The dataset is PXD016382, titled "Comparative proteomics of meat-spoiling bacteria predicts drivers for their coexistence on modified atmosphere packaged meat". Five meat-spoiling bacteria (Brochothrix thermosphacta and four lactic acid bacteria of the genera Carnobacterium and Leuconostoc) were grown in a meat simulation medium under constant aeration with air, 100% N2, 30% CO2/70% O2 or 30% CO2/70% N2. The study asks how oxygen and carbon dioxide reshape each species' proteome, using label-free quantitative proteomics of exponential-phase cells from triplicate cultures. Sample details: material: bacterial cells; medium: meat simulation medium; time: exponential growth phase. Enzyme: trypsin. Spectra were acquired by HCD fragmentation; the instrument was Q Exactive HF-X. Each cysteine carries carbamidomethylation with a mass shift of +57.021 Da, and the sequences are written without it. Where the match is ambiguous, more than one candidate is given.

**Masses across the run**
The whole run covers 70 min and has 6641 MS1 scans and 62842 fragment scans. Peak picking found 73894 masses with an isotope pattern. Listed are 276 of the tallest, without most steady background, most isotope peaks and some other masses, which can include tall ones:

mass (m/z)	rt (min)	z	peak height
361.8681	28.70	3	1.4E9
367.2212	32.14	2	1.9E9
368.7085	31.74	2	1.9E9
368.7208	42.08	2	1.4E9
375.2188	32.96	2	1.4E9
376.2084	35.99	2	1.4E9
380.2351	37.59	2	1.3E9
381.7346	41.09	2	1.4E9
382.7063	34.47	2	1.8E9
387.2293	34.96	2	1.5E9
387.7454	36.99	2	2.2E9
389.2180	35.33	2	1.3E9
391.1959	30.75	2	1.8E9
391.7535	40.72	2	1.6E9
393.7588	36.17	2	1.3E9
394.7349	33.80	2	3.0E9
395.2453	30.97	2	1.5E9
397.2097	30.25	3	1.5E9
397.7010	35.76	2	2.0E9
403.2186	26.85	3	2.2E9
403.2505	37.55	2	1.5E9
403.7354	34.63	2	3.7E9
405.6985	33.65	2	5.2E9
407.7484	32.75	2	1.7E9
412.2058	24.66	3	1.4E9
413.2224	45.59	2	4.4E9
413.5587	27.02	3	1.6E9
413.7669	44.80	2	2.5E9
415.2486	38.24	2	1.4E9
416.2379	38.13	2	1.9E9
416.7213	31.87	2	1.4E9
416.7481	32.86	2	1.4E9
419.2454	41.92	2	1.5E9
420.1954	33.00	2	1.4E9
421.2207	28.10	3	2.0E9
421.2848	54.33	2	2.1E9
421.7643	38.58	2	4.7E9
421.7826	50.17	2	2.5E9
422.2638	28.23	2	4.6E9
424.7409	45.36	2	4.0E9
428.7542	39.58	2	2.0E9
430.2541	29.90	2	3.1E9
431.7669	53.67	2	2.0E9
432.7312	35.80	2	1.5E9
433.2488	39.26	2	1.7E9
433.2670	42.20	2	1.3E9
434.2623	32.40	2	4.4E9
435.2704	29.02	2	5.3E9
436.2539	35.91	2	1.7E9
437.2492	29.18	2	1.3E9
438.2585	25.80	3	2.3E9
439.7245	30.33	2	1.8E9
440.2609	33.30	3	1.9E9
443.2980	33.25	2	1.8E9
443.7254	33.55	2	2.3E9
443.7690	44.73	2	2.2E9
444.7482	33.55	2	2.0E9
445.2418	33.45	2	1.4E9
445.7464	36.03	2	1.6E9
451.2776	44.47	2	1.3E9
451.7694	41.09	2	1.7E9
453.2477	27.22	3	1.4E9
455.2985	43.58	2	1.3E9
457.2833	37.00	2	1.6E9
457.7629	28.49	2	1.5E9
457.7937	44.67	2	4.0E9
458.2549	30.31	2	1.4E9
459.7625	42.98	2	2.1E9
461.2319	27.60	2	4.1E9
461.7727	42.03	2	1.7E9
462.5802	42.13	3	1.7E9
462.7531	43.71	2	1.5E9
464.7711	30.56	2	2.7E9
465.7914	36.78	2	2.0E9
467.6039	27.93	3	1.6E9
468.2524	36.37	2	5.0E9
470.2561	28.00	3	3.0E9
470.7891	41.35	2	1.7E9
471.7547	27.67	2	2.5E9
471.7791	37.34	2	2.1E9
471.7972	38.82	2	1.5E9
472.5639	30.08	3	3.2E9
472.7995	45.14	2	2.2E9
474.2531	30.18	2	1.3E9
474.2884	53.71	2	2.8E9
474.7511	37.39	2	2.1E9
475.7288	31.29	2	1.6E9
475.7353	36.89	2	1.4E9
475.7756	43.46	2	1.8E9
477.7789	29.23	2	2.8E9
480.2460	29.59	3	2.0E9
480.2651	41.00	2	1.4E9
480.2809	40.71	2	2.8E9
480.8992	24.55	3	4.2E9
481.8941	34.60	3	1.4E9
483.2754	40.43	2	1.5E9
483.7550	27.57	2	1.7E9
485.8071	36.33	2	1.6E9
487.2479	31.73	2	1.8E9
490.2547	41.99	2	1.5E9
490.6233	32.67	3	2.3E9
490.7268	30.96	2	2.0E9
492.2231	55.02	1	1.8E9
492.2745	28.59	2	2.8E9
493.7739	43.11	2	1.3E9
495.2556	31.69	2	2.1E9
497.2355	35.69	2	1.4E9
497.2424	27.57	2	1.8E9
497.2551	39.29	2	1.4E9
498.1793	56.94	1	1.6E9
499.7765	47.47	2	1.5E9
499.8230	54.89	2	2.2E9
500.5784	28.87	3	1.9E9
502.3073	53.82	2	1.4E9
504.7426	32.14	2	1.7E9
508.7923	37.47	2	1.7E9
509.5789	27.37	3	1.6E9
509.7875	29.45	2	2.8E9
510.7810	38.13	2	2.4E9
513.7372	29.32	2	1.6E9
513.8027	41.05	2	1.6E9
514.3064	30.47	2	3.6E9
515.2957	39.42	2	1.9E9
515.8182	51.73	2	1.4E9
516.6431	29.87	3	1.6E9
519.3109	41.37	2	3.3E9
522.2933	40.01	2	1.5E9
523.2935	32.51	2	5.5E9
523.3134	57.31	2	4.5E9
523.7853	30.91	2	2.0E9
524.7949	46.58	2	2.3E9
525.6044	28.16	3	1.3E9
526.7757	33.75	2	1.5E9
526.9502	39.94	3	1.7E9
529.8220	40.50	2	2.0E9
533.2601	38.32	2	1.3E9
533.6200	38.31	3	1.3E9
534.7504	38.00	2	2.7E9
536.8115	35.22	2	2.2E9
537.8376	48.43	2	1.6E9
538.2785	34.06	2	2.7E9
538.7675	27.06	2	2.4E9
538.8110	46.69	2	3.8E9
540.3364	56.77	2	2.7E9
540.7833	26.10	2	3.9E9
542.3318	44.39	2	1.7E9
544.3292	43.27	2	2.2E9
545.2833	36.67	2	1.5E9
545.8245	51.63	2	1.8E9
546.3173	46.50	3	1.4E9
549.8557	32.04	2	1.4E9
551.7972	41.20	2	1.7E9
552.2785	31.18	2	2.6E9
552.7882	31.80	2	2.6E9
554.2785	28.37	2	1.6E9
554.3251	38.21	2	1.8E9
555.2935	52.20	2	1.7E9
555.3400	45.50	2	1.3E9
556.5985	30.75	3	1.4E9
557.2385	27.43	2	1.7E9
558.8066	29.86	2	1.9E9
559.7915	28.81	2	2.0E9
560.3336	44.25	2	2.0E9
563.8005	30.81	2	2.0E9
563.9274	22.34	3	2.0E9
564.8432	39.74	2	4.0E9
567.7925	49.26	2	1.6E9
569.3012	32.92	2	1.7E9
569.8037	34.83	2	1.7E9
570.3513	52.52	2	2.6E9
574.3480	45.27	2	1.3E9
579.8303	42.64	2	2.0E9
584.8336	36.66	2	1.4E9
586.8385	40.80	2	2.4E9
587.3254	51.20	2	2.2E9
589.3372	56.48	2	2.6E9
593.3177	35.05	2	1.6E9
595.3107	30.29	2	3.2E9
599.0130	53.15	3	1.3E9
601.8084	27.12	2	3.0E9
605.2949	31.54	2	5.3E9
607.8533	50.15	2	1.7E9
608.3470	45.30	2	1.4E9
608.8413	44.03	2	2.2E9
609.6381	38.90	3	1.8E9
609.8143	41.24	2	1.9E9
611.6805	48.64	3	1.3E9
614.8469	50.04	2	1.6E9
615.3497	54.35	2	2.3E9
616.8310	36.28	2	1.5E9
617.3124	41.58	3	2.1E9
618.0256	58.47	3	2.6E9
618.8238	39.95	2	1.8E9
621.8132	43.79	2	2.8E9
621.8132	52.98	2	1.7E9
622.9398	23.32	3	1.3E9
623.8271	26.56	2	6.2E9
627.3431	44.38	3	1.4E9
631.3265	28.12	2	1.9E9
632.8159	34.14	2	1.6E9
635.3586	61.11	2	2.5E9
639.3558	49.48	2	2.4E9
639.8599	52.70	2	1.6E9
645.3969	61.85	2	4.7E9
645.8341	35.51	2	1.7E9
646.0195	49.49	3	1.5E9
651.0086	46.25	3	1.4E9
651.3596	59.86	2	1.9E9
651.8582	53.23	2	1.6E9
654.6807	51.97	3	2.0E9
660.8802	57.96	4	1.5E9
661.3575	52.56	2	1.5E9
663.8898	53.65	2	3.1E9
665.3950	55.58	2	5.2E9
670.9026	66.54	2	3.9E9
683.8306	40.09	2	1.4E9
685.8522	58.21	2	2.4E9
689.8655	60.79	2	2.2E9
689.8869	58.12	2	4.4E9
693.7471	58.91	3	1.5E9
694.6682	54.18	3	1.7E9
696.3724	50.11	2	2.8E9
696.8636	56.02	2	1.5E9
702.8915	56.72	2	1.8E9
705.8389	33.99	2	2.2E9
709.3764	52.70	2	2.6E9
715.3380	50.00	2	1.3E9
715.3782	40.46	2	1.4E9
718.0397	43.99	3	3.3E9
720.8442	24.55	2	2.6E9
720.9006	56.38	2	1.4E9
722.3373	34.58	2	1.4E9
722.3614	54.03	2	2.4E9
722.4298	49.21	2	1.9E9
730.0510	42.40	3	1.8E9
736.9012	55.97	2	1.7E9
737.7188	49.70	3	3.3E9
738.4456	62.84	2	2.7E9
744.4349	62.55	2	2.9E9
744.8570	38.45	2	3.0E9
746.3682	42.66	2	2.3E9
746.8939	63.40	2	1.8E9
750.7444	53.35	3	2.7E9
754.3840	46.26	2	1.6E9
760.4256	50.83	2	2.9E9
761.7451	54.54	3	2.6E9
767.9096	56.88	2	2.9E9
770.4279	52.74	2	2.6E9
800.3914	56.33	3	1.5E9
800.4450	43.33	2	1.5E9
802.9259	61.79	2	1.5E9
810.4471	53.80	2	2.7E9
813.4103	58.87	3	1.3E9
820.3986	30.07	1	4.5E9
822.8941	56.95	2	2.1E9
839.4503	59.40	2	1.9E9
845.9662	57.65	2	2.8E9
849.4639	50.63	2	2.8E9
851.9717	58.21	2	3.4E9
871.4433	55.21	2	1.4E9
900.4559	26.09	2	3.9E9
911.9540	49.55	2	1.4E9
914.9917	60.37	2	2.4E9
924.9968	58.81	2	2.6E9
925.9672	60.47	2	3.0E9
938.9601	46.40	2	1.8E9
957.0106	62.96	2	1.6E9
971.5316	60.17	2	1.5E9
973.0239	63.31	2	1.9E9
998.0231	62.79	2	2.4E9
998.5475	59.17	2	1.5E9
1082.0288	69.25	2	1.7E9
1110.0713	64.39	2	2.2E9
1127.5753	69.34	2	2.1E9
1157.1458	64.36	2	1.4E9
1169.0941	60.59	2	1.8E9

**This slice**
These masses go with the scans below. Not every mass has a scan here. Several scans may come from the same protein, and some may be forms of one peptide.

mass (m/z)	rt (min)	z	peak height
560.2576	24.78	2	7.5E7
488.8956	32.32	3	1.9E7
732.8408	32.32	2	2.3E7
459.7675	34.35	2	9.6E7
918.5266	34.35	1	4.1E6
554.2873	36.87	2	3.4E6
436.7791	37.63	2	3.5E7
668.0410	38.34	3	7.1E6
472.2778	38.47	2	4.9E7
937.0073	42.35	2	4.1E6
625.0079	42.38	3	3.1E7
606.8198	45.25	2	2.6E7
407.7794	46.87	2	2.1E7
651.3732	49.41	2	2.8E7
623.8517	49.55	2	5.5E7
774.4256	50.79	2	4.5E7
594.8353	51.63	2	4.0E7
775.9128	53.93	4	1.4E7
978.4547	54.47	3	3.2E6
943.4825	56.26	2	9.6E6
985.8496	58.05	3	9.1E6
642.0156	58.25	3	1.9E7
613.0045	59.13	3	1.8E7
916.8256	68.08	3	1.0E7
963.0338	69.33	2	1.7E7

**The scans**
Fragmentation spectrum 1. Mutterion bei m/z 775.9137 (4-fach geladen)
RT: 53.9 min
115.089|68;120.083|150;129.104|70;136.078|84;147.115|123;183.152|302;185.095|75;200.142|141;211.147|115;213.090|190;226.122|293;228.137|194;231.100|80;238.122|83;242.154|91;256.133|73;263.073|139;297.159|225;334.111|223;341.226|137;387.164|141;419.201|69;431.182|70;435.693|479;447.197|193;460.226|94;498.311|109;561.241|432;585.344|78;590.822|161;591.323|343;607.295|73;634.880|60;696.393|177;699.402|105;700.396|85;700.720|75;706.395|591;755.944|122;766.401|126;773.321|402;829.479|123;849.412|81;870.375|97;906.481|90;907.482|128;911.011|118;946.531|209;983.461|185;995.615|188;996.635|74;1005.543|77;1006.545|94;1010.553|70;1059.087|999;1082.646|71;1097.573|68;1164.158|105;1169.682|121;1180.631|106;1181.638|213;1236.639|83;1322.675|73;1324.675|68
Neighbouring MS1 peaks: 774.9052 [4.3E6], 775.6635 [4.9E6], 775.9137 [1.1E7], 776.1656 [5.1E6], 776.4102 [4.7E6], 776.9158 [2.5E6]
Proposed peptide: M(ox)DAINPDPIPQAYFLEVSSPGAERPLKK selected as M+1, probability 0.99
Source protein: Ribosome maturation factor RimP (rimP, A0AAW9JNE5)
Labelled peaks:
1059.09: y19++
706.40: y19+++
561.24: b5
773.32: b7
183.15: PI-CO internal
226.12: PQ internal
297.16: PQA internal
334.11: b3
946.53: y17++
228.14: IN internal
447.20: b4
213.09: PD internal
995.62: y9
983.46: b9
120.08: imm. F
200.14: IN-CO internal
263.07: b2
147.12: y1
829.48: y15++
755.94: y14++
1169.68: y11
911.01: y16++
211.15: PI internal
498.31: y9++
699.40: y13++
1164.16: y21++
870.38: b8
460.23: PQAY internal
136.08: imm. Y
585.34: y11++
185.10: SP internal
607.30: PQAYF internal
1082.65: y10
129.10: y1-H2O
1010.55: y18++
419.20: a4
634.88: y12++

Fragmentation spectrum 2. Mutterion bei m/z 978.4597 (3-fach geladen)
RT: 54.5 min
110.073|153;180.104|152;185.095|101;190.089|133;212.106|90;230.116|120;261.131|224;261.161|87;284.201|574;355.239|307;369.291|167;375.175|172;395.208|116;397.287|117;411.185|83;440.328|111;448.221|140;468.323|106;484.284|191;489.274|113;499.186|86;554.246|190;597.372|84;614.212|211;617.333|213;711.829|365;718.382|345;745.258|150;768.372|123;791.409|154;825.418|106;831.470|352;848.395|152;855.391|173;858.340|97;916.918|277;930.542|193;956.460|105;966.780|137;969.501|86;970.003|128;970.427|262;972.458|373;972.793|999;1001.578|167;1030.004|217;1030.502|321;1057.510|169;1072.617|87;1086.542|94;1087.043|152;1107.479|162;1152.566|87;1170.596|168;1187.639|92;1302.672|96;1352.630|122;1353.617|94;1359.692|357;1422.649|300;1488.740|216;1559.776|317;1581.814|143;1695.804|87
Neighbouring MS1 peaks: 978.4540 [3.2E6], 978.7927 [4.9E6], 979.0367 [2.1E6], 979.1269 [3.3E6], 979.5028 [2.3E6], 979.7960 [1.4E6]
Proposed peptide: no confident match

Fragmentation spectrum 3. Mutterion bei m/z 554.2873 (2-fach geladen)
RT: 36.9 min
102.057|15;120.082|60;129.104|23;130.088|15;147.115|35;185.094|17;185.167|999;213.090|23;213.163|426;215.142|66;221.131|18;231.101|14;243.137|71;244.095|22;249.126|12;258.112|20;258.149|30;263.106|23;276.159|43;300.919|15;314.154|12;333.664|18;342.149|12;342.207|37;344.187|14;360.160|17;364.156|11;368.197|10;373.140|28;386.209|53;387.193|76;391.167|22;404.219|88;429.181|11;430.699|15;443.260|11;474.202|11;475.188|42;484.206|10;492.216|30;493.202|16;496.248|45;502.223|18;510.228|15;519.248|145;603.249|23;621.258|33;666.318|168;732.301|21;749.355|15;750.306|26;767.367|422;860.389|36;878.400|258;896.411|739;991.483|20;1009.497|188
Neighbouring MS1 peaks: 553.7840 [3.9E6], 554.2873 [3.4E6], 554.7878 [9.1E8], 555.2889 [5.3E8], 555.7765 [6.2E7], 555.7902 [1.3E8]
Proposed peptide: none found

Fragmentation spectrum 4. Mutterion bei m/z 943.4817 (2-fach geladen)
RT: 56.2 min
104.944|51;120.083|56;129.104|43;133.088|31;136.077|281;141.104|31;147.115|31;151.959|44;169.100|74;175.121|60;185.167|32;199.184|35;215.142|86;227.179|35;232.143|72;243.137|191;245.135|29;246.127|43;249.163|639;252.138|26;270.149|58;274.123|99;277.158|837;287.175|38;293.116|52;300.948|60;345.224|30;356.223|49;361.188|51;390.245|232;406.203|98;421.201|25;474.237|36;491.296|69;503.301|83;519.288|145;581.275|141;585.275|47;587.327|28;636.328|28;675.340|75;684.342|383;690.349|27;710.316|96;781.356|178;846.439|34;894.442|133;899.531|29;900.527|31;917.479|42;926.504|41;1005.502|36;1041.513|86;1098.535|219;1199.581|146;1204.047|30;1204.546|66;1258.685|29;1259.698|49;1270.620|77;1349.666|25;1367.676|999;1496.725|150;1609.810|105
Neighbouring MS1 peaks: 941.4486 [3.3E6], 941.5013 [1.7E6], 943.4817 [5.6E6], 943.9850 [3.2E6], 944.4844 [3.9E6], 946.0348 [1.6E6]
Proposed peptide: YIIEPATGFLAEGYEGR, probability 0.99
Source protein: Coenzyme A biosynthesis bifunctional protein CoaBC (coaBC, A0AAW9JXM5)
Labelled peaks:
1367.68: y13
277.16: b2
249.16: a2
684.34: y13++
136.08: imm. Y
390.25: b3
1098.54: y10
243.14: IE internal
781.36: y7
1496.73: y14
1199.58: y11
519.29: b4
581.28: y5
894.44: y8
1609.81: y15
710.32: y6
215.14: IE-CO internal
1041.51: y9
1270.62: y12
675.34: y13-H2O++
169.10: PA internal
232.14: y2
491.30: a4
175.12: y1
270.15: PAT internal
120.08: imm. F
293.12: YE internal
361.19: y3
356.22: IIE internal
474.24: PATGF internal
199.18: II-CO internal
227.18: II internal
141.10: PA-CO internal
587.33: PATGFL internal
252.14: PAT-H2O internal
1349.67: y13-H2O

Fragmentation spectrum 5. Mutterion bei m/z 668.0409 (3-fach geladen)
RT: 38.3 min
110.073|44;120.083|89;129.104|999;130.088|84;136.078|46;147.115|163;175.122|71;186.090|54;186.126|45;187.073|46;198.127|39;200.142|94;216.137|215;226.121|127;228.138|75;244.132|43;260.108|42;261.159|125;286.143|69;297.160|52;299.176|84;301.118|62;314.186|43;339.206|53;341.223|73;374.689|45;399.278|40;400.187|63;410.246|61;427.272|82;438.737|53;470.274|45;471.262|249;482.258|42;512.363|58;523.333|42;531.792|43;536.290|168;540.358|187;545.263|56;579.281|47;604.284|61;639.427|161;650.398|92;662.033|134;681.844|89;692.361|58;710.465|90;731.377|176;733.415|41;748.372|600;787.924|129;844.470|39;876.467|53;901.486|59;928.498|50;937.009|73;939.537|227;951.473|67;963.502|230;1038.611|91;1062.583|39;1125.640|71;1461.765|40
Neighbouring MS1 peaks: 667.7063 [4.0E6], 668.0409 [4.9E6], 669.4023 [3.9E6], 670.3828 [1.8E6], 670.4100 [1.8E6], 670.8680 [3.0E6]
Proposed peptide: KANLIVANDVSKPDAGFNK selected as M+1, probability 0.99
Source protein: Coenzyme A biosynthesis bifunctional protein CoaBC (coaBC, A0AAW9JXM5)
Labelled peaks:
129.10: y1-H2O
748.37: y7
963.50: y9
939.54: b9
216.14: SK internal
540.36: b5
731.38: y14++
536.29: y5
147.12: y1
639.43: b6
662.03: p-NH3+++
787.92: y15++
261.16: y2
200.14: b2
1038.61: b10
710.47: b7
120.08: imm. F
681.84: y13++
299.18: ANL internal
130.09: y1-NH3
427.27: b4
228.14: NL internal
341.22: NLI internal
937.01: y18++
1125.64: b11
400.19: VAND internal
301.12: AND internal
410.25: b4-NH3
901.49: y17++
512.36: a5
186.09: AN internal
438.74: y8++
876.47: y8
297.16: b3-NH3
928.50: y18-NH3++
187.07: DA internal
470.27: b9++
374.69: y7++
244.13: y2-NH3
531.79: y10++
314.19: b3
482.26: y9++
523.33: b5-NH3
733.42: b14++
399.28: a4
1461.77: y14
844.47: y16++
198.13: SK-H2O internal

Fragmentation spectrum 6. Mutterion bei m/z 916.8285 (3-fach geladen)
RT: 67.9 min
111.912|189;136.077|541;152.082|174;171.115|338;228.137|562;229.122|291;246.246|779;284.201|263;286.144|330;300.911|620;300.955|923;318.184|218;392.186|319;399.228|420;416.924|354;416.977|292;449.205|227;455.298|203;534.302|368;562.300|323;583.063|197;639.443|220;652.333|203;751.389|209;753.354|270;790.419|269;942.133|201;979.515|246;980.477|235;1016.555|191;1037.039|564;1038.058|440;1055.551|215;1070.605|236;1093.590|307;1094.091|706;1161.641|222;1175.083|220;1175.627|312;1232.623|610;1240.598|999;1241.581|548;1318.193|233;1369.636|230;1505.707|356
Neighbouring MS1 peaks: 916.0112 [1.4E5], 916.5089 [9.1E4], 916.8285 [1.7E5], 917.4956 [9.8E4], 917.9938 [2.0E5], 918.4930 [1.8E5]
Proposed peptide: LGLDYIDLLLIHQPYNDVYGAWR selected as M+1, probability 0.99
Source protein: Aldo/keto reductase (RAK27_09680, A0AAW9K415)
Labelled peaks:
1240.60: y10
1094.09: y18++ 13C
1232.62: y20++
1037.04: y17++
136.08: imm. Y
399.23: b4
1505.71: y12
171.12: b2
286.14: GLD internal
562.30: b5
392.19: LDY internal
1093.59: y18++
753.35: y12++
790.42: b7
284.20: b3
979.52: y16++
980.48: y8
449.21: GLDY internal
1175.08: y19++
751.39: y6
652.33: y5
1016.56: b9

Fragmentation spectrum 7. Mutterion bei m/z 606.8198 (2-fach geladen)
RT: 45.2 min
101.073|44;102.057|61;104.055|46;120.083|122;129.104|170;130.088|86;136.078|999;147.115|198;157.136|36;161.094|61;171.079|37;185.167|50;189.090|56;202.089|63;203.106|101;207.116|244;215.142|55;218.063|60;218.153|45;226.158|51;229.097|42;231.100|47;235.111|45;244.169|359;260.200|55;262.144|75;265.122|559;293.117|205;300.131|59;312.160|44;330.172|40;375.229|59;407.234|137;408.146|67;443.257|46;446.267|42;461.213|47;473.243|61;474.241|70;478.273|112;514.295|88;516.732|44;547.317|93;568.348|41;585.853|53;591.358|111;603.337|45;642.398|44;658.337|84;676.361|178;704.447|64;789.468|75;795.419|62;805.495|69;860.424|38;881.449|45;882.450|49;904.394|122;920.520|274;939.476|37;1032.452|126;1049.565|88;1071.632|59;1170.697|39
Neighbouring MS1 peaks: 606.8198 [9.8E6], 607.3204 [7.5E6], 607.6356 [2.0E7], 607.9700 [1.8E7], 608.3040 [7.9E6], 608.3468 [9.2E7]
Proposed peptide: YEDTLIAYPK, probability 0.99
Source protein: DUF3013 family protein (RAK27_05055, A0AAW9K0F6)
Labelled peaks:
136.08: imm. Y
265.12: a2
244.17: y2
920.52: y8
207.12: AY-CO internal
293.12: b2
147.12: y1
129.10: y1-H2O
407.23: y3
478.27: y4
591.36: y5
1049.57: y9
130.09: y1-NH3
805.50: y7
408.15: b3
704.45: y6
102.06: imm. E
215.14: TL internal
226.16: y2-H2O
443.26: DTLI internal
235.11: AY internal
312.16: DTL-H2O internal
330.17: DTL internal

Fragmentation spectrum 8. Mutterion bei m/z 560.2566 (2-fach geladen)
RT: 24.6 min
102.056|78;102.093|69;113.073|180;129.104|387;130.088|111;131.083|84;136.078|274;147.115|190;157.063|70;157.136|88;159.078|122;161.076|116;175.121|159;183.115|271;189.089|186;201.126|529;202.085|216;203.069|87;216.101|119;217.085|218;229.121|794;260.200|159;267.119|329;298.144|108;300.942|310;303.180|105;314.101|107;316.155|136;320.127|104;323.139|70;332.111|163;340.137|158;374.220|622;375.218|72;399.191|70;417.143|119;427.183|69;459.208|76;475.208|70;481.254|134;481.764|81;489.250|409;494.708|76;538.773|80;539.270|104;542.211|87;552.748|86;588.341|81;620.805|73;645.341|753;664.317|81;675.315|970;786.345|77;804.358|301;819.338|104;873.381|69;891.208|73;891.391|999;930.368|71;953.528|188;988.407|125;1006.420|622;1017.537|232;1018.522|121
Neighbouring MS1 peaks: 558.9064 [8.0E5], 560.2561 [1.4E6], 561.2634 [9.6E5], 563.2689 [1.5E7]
Proposed peptide: unidentified

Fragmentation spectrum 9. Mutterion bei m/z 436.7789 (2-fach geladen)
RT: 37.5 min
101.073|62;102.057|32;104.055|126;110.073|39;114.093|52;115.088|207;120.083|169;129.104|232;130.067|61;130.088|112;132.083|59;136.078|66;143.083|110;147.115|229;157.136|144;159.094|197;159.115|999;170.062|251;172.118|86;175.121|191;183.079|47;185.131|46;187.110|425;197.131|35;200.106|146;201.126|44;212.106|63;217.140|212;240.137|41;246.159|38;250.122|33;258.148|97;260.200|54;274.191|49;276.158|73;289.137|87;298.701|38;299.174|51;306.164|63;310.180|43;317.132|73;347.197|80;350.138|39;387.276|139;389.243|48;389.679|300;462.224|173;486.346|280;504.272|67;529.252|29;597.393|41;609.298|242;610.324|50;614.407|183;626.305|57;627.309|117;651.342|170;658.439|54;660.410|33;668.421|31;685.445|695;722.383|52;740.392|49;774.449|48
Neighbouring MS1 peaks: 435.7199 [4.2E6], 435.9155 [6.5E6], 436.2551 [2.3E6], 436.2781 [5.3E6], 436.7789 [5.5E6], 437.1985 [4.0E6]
Proposed peptide: SVAQVIVR selected as M+1, probability 0.99
Source protein: Aldo/keto reductase (RAK27_09680, A0AAW9K415)
Labelled peaks:
159.12: a2
685.45: y6
187.11: b2
486.35: y4
175.12: y1
614.41: y5
387.28: y3
258.15: b3
101.07: imm. Q
299.17: VAQ internal
274.19: y2
240.14: b3-H2O
668.42: y6-NH3

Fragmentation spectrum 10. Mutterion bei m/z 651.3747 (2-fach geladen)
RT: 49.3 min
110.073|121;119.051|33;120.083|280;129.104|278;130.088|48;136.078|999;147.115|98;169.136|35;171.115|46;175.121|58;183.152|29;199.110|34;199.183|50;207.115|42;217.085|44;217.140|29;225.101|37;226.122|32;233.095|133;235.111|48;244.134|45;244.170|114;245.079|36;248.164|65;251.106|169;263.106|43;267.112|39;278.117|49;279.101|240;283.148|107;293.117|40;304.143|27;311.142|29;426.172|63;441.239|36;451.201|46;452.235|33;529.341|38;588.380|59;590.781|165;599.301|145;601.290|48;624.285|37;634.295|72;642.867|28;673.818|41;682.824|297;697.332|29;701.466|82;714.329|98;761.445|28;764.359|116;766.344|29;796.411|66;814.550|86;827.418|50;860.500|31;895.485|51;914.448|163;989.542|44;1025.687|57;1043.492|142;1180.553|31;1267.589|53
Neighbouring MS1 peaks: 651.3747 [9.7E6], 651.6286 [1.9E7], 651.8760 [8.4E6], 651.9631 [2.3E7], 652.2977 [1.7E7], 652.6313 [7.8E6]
Proposed peptide: DEDKLILNLTK, probability 0.90
Source protein: Coenzyme A biosynthesis bifunctional protein CoaBC (coaBC, A0AAW9JXM5)
Labelled peaks:
129.10: y1-H2O
147.12: y1
814.55: y7
701.47: y6
248.16: y2
588.38: y5
130.09: y1-NH3
601.29: b5
217.09: a2
529.34: y9++
245.08: b2
642.87: p-NH3++
Likely interfering peptide: YDFYPSHESIDFYNR (3+), giving y1 175.12, b2 279.10, b3 426.17, y4 599.30, y5 714.33, y6 827.42, y7 914.45, y8 1043.49, y9 1180.55, y10 1267.59

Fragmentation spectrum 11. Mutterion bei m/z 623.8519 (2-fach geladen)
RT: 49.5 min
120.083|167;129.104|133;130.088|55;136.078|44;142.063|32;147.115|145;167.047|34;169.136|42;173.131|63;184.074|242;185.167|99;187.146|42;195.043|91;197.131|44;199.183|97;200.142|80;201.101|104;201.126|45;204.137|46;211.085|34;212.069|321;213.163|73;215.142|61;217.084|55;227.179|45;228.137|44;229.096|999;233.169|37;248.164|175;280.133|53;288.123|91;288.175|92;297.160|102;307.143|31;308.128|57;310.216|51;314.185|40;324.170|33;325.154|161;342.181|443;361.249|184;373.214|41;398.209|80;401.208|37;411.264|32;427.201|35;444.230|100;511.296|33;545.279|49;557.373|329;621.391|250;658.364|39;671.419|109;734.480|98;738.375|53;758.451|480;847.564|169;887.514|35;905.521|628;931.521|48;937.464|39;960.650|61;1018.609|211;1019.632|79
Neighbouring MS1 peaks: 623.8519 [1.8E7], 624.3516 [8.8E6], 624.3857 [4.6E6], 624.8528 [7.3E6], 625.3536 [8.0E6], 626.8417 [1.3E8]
Proposed peptide: NNLFSNPVLTK, probability 0.99
Source protein: Aldo/keto reductase (RAK27_09680, A0AAW9K415)
Labelled peaks:
229.10: b2
905.52: y8
758.45: y7
342.18: b3
557.37: y5
212.07: b2-NH3
1018.61: y9
361.25: y3
248.16: y2
120.08: imm. F
325.15: b3-NH3
147.12: y1
129.10: y1-H2O
671.42: y6
201.10: a2
185.17: VL-CO internal
200.14: NL-CO internal
398.21: SNPV internal
213.16: VL internal
215.14: LT internal
130.09: y1-NH3
310.22: PVL internal
228.14: NL internal
197.13: PV internal
169.14: PV-CO internal
187.15: LT-CO internal
314.19: a3
887.51: y8-H2O
211.09: b2-H2O
324.17: b3-H2O
411.26: PVLT internal

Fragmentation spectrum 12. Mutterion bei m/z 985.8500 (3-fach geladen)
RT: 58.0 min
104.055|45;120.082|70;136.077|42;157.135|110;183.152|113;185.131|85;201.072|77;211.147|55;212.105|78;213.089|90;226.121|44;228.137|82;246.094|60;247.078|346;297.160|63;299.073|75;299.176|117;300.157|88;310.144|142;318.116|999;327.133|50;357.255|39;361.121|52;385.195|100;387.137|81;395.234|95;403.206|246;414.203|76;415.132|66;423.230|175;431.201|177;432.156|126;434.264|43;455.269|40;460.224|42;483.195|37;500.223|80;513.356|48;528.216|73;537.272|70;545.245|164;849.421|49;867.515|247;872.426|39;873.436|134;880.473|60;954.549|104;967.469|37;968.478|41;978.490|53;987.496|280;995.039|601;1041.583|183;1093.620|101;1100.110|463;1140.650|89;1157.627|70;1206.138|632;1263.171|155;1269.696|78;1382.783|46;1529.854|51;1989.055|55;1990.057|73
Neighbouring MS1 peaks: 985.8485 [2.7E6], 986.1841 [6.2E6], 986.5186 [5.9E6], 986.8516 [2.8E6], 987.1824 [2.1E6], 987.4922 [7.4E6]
Proposed peptide: MDAINPDPIPQAYFLEVSSPGAERPLK, probability 0.99
Source protein: Ribosome maturation factor RimP (rimP, A0AAW9JNE5)
Labelled peaks:
318.12: b3
1206.14: y22++
995.04: y18++
1100.11: y20++
247.08: b2
867.52: y8
403.21: a4
1041.58: y10
431.20: b4
423.23: PDPI internal
545.25: b5
1263.17: y23++
310.14: PDP internal
299.18: AIN internal
183.15: PI-CO internal
157.14: AI-CO internal
954.55: y9
213.09: PD internal
1140.65: y11
300.16: DAI internal
185.13: AI internal
228.14: IN internal
212.11: NP internal
1269.70: y12
414.20: DAIN internal
1990.06: y18 13C
528.22: b5-NH3
120.08: imm. F
1157.63: y21++
297.16: PQA internal
211.15: PI internal
1989.06: y18
1529.85: y14
327.13: NPD internal
513.36: y4
1382.78: y13
104.06: imm. M
226.12: PQ internal
434.26: y8++
136.08: imm. Y
460.22: PQAY internal
968.48: b9 13C
357.26: y3
967.47: b9

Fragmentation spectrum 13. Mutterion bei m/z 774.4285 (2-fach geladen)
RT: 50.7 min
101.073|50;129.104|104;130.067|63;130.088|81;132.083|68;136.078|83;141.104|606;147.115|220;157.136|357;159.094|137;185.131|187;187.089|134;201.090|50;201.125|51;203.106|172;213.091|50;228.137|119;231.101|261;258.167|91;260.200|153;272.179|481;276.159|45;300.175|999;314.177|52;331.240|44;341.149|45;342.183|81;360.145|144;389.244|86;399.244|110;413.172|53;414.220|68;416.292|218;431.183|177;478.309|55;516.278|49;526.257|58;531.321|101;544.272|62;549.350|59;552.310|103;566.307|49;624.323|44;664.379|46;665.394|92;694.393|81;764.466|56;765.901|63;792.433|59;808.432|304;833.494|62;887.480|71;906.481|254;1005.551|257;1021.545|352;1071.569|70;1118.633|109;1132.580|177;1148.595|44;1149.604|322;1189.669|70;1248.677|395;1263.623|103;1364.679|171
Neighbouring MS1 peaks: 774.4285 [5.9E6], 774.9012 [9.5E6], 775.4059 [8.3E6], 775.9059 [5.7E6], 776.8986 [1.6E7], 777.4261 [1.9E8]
Proposed peptide: IWVQNVNYDGVIK, probability 0.99
Source protein: Aldo/keto reductase (RAK27_09680, A0AAW9K415)
Labelled peaks:
300.18: b2
272.18: a2
1248.68: y11
1021.55: y9
1149.60: y10
808.43: y7
147.12: y1
416.29: y4
1132.58: y10-NH3
260.20: y2
159.09: imm. W
228.14: VQ internal
399.24: b3
129.10: y1-H2O
531.32: y5
136.08: imm. Y
694.39: y6
130.09: y1-NH3
342.18: VQN internal
414.22: WVQ internal
101.07: imm. Q
624.32: b5-NH3
Likely interfering peptide: TEEALVNQDAFALK (2+), giving b2 231.10, y3 331.24, b3 360.15, b4 431.18, y4 478.31, b5 544.27, y5 549.35, y6 664.38, y7 792.43, y8 906.48, y9 1005.55, y10 1118.63, y11 1189.67

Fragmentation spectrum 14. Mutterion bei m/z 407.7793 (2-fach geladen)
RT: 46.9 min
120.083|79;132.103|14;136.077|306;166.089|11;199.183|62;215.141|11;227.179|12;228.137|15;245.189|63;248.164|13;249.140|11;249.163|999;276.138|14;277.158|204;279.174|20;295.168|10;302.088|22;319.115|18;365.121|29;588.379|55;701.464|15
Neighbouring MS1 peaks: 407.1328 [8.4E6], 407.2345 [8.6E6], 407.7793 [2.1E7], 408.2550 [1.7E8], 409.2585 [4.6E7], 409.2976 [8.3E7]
Proposed peptide: LILNLTK, probability 0.40
Source protein: Coenzyme A biosynthesis bifunctional protein CoaBC (coaBC, A0AAW9JXM5), if the peptide is right
Labelled peaks:
199.18: a2
588.38: y5
701.46: y6
248.16: y2
227.18: b2

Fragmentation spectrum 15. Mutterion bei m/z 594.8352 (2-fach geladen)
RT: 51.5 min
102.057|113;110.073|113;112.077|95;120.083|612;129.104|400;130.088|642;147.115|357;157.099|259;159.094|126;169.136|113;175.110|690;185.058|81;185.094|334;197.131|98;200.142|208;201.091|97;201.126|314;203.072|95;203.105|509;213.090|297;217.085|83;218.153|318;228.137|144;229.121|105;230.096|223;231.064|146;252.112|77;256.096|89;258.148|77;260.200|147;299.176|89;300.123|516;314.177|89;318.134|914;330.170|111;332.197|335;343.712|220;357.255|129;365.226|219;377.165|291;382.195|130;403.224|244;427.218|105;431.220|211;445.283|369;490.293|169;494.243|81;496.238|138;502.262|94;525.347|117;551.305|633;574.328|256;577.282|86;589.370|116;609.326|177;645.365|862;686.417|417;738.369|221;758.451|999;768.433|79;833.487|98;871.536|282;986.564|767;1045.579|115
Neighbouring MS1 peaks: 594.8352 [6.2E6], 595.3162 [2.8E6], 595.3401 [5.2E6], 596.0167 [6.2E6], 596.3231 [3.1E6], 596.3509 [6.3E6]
Proposed peptide: TTDILAELGQK, probability 0.99
Source protein: Coenzyme A biosynthesis bifunctional protein CoaBC (coaBC, A0AAW9JXM5)
Labelled peaks:
758.45: y7
318.13: b3
645.37: y6
986.56: y9
175.11: a2
130.09: y1-NH3
300.12: b3-H2O
203.11: b2
129.10: y1-H2O
445.28: y4
147.12: y1
332.20: y3
185.09: b2-H2O
201.13: DI-CO internal
871.54: y8
574.33: y5
403.22: a4
431.22: b4
102.06: imm. E
330.17: TDI internal
229.12: DI internal
201.09: AE internal
314.18: y6-H2O++
299.18: LGQ internal
217.09: TD internal
258.15: y2-NH3

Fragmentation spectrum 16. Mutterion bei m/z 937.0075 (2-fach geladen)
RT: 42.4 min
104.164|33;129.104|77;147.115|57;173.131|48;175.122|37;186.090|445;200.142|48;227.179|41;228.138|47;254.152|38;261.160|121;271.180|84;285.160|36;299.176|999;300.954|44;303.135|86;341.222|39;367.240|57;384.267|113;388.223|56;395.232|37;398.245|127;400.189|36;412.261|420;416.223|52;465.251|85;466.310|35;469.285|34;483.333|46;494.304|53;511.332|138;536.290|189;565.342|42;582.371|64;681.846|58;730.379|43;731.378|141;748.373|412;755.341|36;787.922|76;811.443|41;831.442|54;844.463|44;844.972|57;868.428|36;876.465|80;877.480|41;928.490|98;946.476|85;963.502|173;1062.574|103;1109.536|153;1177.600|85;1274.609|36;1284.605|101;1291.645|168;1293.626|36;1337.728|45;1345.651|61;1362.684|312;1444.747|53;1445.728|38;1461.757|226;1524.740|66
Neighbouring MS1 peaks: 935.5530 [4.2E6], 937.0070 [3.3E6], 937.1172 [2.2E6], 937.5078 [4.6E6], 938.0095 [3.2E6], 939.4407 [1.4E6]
Proposed peptide: ANLIVANDVSKPDAGFNK, probability 0.99
Source protein: Coenzyme A biosynthesis bifunctional protein CoaBC (coaBC, A0AAW9JXM5)
Labelled peaks:
299.18: b3
186.09: b2
412.26: b4
748.37: y7
1362.68: y13
1461.76: y14
536.29: y5
963.50: y9
1291.65: y12
731.38: y14++
511.33: b5
398.25: IVAN internal
261.16: y2
384.27: a4
1062.57: y10
928.49: p-NH3++
1177.60: y11
946.48: y9-NH3
465.25: y4
271.18: a3
876.47: y8
129.10: y1-H2O
787.92: y15++
582.37: b6
1345.65: y13-NH3
681.85: y13++
844.97: y16++ 13C
147.12: y1
494.30: b5-NH3
200.14: NL-CO internal
228.14: NL internal
483.33: a5
1337.73: b13
844.46: y16++
565.34: b6-NH3
227.18: LI internal
811.44: b8
341.22: NLI internal
395.23: b4-NH3
400.19: VAND internal
1274.61: y12-NH3
285.16: VAN internal

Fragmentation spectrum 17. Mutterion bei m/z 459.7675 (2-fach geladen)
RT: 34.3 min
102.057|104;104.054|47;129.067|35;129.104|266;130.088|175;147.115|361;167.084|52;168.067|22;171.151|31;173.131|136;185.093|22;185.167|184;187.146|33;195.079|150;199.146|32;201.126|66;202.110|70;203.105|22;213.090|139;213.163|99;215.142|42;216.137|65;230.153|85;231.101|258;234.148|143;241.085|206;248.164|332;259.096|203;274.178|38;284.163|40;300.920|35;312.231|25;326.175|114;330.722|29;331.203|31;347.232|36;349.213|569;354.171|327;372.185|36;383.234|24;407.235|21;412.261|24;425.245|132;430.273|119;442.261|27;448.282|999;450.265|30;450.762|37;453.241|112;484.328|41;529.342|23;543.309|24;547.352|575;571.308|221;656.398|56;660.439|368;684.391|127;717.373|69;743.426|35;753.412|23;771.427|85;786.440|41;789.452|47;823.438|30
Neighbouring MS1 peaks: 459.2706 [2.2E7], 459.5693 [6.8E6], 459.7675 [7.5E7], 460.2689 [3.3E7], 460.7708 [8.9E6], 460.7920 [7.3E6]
Proposed peptide: EELVVTTK, probability 0.99
Source protein: Aldo/keto reductase (RAK27_09680, A0AAW9K415)
Labelled peaks:
448.28: y4
547.35: y5
349.21: y3
660.44: y6
147.12: y1
248.16: y2
354.17: b3-H2O
129.10: y1-H2O
231.10: a2
241.09: b2-H2O
259.10: b2
185.17: LV-CO internal
130.09: y1-NH3
173.13: VT-CO internal
430.27: y4-H2O
453.24: b4-H2O
102.06: a1
213.16: LV internal
230.15: y2-H2O
201.13: VT internal
274.18: y5++
450.76: p-H2O++
372.19: b3
199.15: VV internal
171.15: VV-CO internal
331.20: y3-H2O
330.72: y6++
312.23: LVV internal
529.34: y5-H2O
203.11: TT internal
185.09: TT-H2O internal
Likely interfering peptide: RVWELSK (2+), giving y2 234.15, y3 347.23, b3 442.26, b4 571.31, b5 684.39, b6 771.43

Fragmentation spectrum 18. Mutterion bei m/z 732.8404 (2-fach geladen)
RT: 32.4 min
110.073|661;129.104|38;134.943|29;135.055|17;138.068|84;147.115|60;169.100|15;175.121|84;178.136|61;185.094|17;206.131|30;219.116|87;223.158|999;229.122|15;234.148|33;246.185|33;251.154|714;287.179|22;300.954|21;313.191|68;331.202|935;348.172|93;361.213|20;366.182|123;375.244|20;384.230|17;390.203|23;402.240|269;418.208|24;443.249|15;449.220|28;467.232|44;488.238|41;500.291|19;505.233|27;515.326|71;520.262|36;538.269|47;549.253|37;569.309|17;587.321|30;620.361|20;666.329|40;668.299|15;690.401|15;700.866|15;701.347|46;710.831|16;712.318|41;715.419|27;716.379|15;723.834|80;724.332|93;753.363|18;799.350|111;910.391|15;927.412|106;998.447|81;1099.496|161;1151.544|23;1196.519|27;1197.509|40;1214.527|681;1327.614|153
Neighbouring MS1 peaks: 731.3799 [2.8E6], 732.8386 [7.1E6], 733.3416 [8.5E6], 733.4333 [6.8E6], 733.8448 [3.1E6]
Proposed peptide: HIDTAQSYMNER, probability 0.99
Source protein: Aldo/keto reductase (RAK27_09680, A0AAW9K415)
Labelled peaks:
223.16: a2
251.15: b2
1214.53: y10
110.07: imm. H
1099.50: y9
1327.61: y11
366.18: b3
799.35: y6
927.41: y7
724.33: p-NH3++
348.17: b3-H2O
175.12: y1
998.45: y8
723.83: p-H2O++
538.27: b5
467.23: b4
712.32: y5
1197.51: y10-NH3
666.33: b6
549.25: y4
520.26: b5-H2O
449.22: b4-H2O
1196.52: y10-H2O
418.21: y3
753.36: b7
229.12: ID internal
910.39: y7-NH3

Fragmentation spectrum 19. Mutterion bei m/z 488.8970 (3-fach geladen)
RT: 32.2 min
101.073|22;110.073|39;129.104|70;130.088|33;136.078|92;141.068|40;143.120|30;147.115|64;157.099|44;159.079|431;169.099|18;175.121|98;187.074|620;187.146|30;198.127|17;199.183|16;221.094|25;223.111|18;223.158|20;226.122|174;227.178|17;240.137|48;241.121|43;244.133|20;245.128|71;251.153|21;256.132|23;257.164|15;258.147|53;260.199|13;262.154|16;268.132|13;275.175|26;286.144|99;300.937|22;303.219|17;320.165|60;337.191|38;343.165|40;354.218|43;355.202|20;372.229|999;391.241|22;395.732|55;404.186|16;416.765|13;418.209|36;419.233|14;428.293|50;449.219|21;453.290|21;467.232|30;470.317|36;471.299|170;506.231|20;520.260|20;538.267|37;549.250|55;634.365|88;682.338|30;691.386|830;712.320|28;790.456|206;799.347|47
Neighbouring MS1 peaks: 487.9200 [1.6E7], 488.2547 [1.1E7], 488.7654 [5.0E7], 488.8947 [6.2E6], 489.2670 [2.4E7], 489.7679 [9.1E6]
The same neutral mass as scan 18, in a different charge state and at about the same time. The peaks in common include that scan's b2, b4, b5, y1, y3, y4, y5 and y6.
Proposed peptide: HIDTAQSYMNER, probability 0.90
Source protein: Aldo/keto reductase (RAK27_09680, A0AAW9K415)
Labelled peaks:
175.12: y1
136.08: imm. Y
549.25: y4
799.35: y6
110.07: imm. H
538.27: b5
418.21: y3
467.23: b4
712.32: y5
101.07: imm. Q
449.22: b4-H2O
251.15: b2
520.26: b5-H2O
223.16: a2

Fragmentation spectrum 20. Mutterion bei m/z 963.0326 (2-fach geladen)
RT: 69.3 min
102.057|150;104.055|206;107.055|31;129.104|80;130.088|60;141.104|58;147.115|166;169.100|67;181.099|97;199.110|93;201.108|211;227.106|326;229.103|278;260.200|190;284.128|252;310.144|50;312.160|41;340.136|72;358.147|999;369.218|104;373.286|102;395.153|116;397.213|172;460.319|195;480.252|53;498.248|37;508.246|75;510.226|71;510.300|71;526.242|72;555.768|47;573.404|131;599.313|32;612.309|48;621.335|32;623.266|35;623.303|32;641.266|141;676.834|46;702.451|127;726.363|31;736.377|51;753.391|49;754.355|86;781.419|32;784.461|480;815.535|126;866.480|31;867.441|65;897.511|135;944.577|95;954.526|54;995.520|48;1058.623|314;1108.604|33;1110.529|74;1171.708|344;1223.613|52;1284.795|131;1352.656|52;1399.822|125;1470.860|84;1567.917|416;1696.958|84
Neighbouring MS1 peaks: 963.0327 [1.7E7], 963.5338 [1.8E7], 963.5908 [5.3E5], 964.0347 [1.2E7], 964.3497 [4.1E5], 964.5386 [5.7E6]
Proposed peptide: MPEPADILNEIELSLLK, probability 0.99
Source protein: Coenzyme A biosynthesis bifunctional protein CoaBC (coaBC, A0AAW9JXM5)
Labelled peaks:
358.15: b3
784.46: y14++
1567.92: y14
1171.71: y10
227.11: PE internal
1058.62: y9
229.10: b2
284.13: PAD internal
201.11: a2
104.06: imm. M
460.32: y4
260.20: y2
397.21: PADI internal
147.12: y1
102.06: imm. E
641.27: b6
897.51: y16++
1284.80: y11
573.40: y5
702.45: y6
815.54: y7
1399.82: y12
373.29: y3
944.58: y8
199.11: PE-CO internal
754.36: b7
1470.86: y13
1696.96: y15
129.10: y1-H2O
1110.53: b10
340.14: b3-H2O
526.24: b5
510.30: PADIL internal
510.23: PEPAD internal
169.10: PA internal
867.44: b8
130.09: y1-NH3
141.10: PA-CO internal
954.53: p-NH3++
1223.61: b11
1352.66: b12
498.25: a5
726.36: a7

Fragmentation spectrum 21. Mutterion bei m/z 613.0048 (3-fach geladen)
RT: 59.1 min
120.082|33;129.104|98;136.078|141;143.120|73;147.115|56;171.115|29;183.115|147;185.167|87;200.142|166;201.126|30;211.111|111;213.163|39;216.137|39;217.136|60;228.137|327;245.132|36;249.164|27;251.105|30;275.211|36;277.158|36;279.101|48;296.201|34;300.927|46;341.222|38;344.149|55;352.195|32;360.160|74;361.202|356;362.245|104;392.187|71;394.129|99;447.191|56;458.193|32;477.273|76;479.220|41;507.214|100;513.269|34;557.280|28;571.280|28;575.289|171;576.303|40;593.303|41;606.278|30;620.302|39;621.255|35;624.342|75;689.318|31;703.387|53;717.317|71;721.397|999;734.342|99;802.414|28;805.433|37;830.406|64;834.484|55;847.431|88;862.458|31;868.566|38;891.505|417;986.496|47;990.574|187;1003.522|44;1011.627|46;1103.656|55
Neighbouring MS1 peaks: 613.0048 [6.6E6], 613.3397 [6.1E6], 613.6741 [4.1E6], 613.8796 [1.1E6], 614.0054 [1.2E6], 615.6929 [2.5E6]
Proposed peptide: LNLDDYLVGIPFDSKK, probability 0.99
Source protein: DUF3013 family protein (RAK27_05055, A0AAW9K0F6)
Labelled peaks:
721.40: y6
891.51: y8
361.20: y6++
228.14: b2
990.57: y9
575.29: PFDSK internal
200.14: a2
136.08: imm. Y
211.11: b2-NH3
362.25: y3
507.21: LDDY internal
394.13: DDY internal
734.34: b6
129.10: y1-H2O
847.43: b7
185.17: LV-CO internal
477.27: y4
624.34: y5
360.16: PFD internal
143.12: GI-CO internal
392.19: DYL internal
717.32: b6-NH3
830.41: b7-NH3
217.14: PF-CO internal
447.19: PFDS internal
147.12: y1
344.15: LDD internal
834.48: y7
1103.66: y10
703.39: y6-H2O
279.10: DY internal
986.50: b9-NH3
1003.52: b9
213.16: LV internal
216.14: SK internal
341.22: b3
805.43: y14++
275.21: y2
277.16: YL internal
245.13: PF internal
120.08: imm. F
458.19: NLDD internal
352.20: y6-H2O++
862.46: y15++
251.11: DY-CO internal
171.12: GI internal
571.28: b5
249.16: YL-CO internal

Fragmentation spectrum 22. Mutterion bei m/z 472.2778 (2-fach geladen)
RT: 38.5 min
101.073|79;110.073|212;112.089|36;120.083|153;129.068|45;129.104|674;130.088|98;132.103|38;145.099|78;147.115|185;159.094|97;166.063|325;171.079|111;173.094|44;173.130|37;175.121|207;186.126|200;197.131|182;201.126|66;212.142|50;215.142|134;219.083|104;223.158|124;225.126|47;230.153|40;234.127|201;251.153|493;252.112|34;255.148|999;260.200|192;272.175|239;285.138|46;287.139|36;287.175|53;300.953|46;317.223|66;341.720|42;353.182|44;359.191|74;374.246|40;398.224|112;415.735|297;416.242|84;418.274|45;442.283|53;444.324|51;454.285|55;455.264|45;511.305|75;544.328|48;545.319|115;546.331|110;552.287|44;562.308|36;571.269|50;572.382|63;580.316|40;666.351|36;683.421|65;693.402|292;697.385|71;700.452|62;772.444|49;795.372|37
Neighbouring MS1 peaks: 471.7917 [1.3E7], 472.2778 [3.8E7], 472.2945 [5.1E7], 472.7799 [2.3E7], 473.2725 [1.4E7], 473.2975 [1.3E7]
Proposed peptide: LHFANTLK, probability 0.95
Source protein: Ribonuclease HIII (rnhC, A0AB35FXJ4, Leuconostoc gelidum)
Labelled peaks:
129.10: y1-H2O
251.15: b2
415.74: y7++
693.40: y6
110.07: imm. H
260.20: y2
147.12: y1
120.08: imm. F
223.16: a2
398.22: b3
546.33: y5
130.09: y1-NH3
666.35: b6-H2O
Likely interfering peptide: TANIPMAVK (2+), giving b2 173.09, b3 287.14, y3 317.22, y5 545.32, y7 772.44

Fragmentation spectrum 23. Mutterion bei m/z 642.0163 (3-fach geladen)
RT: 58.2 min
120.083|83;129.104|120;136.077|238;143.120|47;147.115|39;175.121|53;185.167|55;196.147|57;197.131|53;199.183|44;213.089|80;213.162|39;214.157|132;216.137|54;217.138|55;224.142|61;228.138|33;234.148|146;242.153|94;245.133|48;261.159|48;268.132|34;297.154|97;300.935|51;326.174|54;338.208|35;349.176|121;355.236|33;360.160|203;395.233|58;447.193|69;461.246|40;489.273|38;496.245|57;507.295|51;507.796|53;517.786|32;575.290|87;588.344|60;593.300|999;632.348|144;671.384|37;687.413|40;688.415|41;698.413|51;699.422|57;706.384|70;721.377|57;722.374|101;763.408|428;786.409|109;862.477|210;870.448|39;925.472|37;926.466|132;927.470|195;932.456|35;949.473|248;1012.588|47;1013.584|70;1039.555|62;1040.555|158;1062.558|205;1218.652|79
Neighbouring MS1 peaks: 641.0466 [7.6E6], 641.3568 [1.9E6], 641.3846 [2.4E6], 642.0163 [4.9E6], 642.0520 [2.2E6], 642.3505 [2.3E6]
Proposed peptide: SKLNLDDYLVGIPFDSK, probability 0.99
Source protein: DUF3013 family protein (RAK27_05055, A0AAW9K0F6)
Labelled peaks:
593.30: y5
763.41: y7
949.47: b8
136.08: imm. Y
862.48: y8
1062.56: b9
360.16: PFD internal
234.15: y2
349.18: y3
129.10: y1-H2O
786.41: b7
297.15: y5++
575.29: y5-H2O
120.08: imm. F
1218.65: b11
706.38: y6
447.19: PFDS internal
496.25: y4
185.17: LV-CO internal
217.14: PF-CO internal
216.14: b2
245.13: PF internal
213.16: LV internal
147.12: y1
671.38: b6
932.46: b8-NH3
228.14: LN internal

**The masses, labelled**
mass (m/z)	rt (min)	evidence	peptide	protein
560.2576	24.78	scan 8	unknown	-
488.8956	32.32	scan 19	HIDTAQSYMNER	Aldo/keto reductase (A0AAW9K415)
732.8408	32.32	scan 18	HIDTAQSYMNER	Aldo/keto reductase (A0AAW9K415)
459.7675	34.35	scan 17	EELVVTTK	Aldo/keto reductase (A0AAW9K415)
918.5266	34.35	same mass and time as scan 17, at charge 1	EELVVTTK	Aldo/keto reductase (A0AAW9K415)
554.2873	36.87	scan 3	unknown	-
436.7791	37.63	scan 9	SVAQVIVR selected as M+1	Aldo/keto reductase (A0AAW9K415)
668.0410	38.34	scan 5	KANLIVANDVSKPDAGFNK selected as M+1	coaBC
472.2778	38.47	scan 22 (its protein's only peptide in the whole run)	LHFANTLK	rnhC (rests on one peptide)
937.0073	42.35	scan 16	ANLIVANDVSKPDAGFNK	coaBC
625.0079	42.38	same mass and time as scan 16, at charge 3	ANLIVANDVSKPDAGFNK	coaBC
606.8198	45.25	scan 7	YEDTLIAYPK	DUF3013 family protein (A0AAW9K0F6)
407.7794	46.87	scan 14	LILNLTK (only a guess)	coaBC, if the peptide is right
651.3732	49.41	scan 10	DEDKLILNLTK	coaBC
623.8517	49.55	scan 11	NNLFSNPVLTK	Aldo/keto reductase (A0AAW9K415)
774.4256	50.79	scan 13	IWVQNVNYDGVIK	Aldo/keto reductase (A0AAW9K415)
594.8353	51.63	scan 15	TTDILAELGQK	coaBC
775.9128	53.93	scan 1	M(ox)DAINPDPIPQAYFLEVSSPGAERPLKK selected as M+1	rimP
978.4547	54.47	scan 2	unknown	-
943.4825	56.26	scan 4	YIIEPATGFLAEGYEGR	coaBC
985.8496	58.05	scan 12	MDAINPDPIPQAYFLEVSSPGAERPLK	rimP
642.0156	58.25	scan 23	SKLNLDDYLVGIPFDSK	DUF3013 family protein (A0AAW9K0F6)
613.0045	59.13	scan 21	LNLDDYLVGIPFDSKK	DUF3013 family protein (A0AAW9K0F6)
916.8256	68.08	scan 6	LGLDYIDLLLIHQPYNDVYGAWR selected as M+1	Aldo/keto reductase (A0AAW9K415)
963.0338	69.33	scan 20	MPEPADILNEIELSLLK	coaBC

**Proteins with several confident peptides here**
- Scans 1 and 12: 2 peptides of Ribosome maturation factor RimP (rimP, A0AAW9JNE5). These scans cover residues 63-90 of its 157 residues.
- Scans 4, 5, 10, 15, 16 and 20: 6 peptides of Coenzyme A biosynthesis bifunctional protein CoaBC (coaBC, A0AAW9JXM5). These scans cover residues 146-162, 165-181, 295-316 and 344-362 of its 400 residues. Scan 14 may belong here too.
- Scans 6, 9, 11, 13, 17, 18 and 19: 6 peptides of Aldo/keto reductase (RAK27_09680, A0AAW9K415). These scans cover residues 41-52, 66-86, 95-117, 190-200 and 208-215 of its 283 residues.
- Scans 7, 21 and 23: 3 peptides of DUF3013 family protein (RAK27_05055, A0AAW9K0F6). These scans cover residues 77-94 and 153-162 of its 163 residues.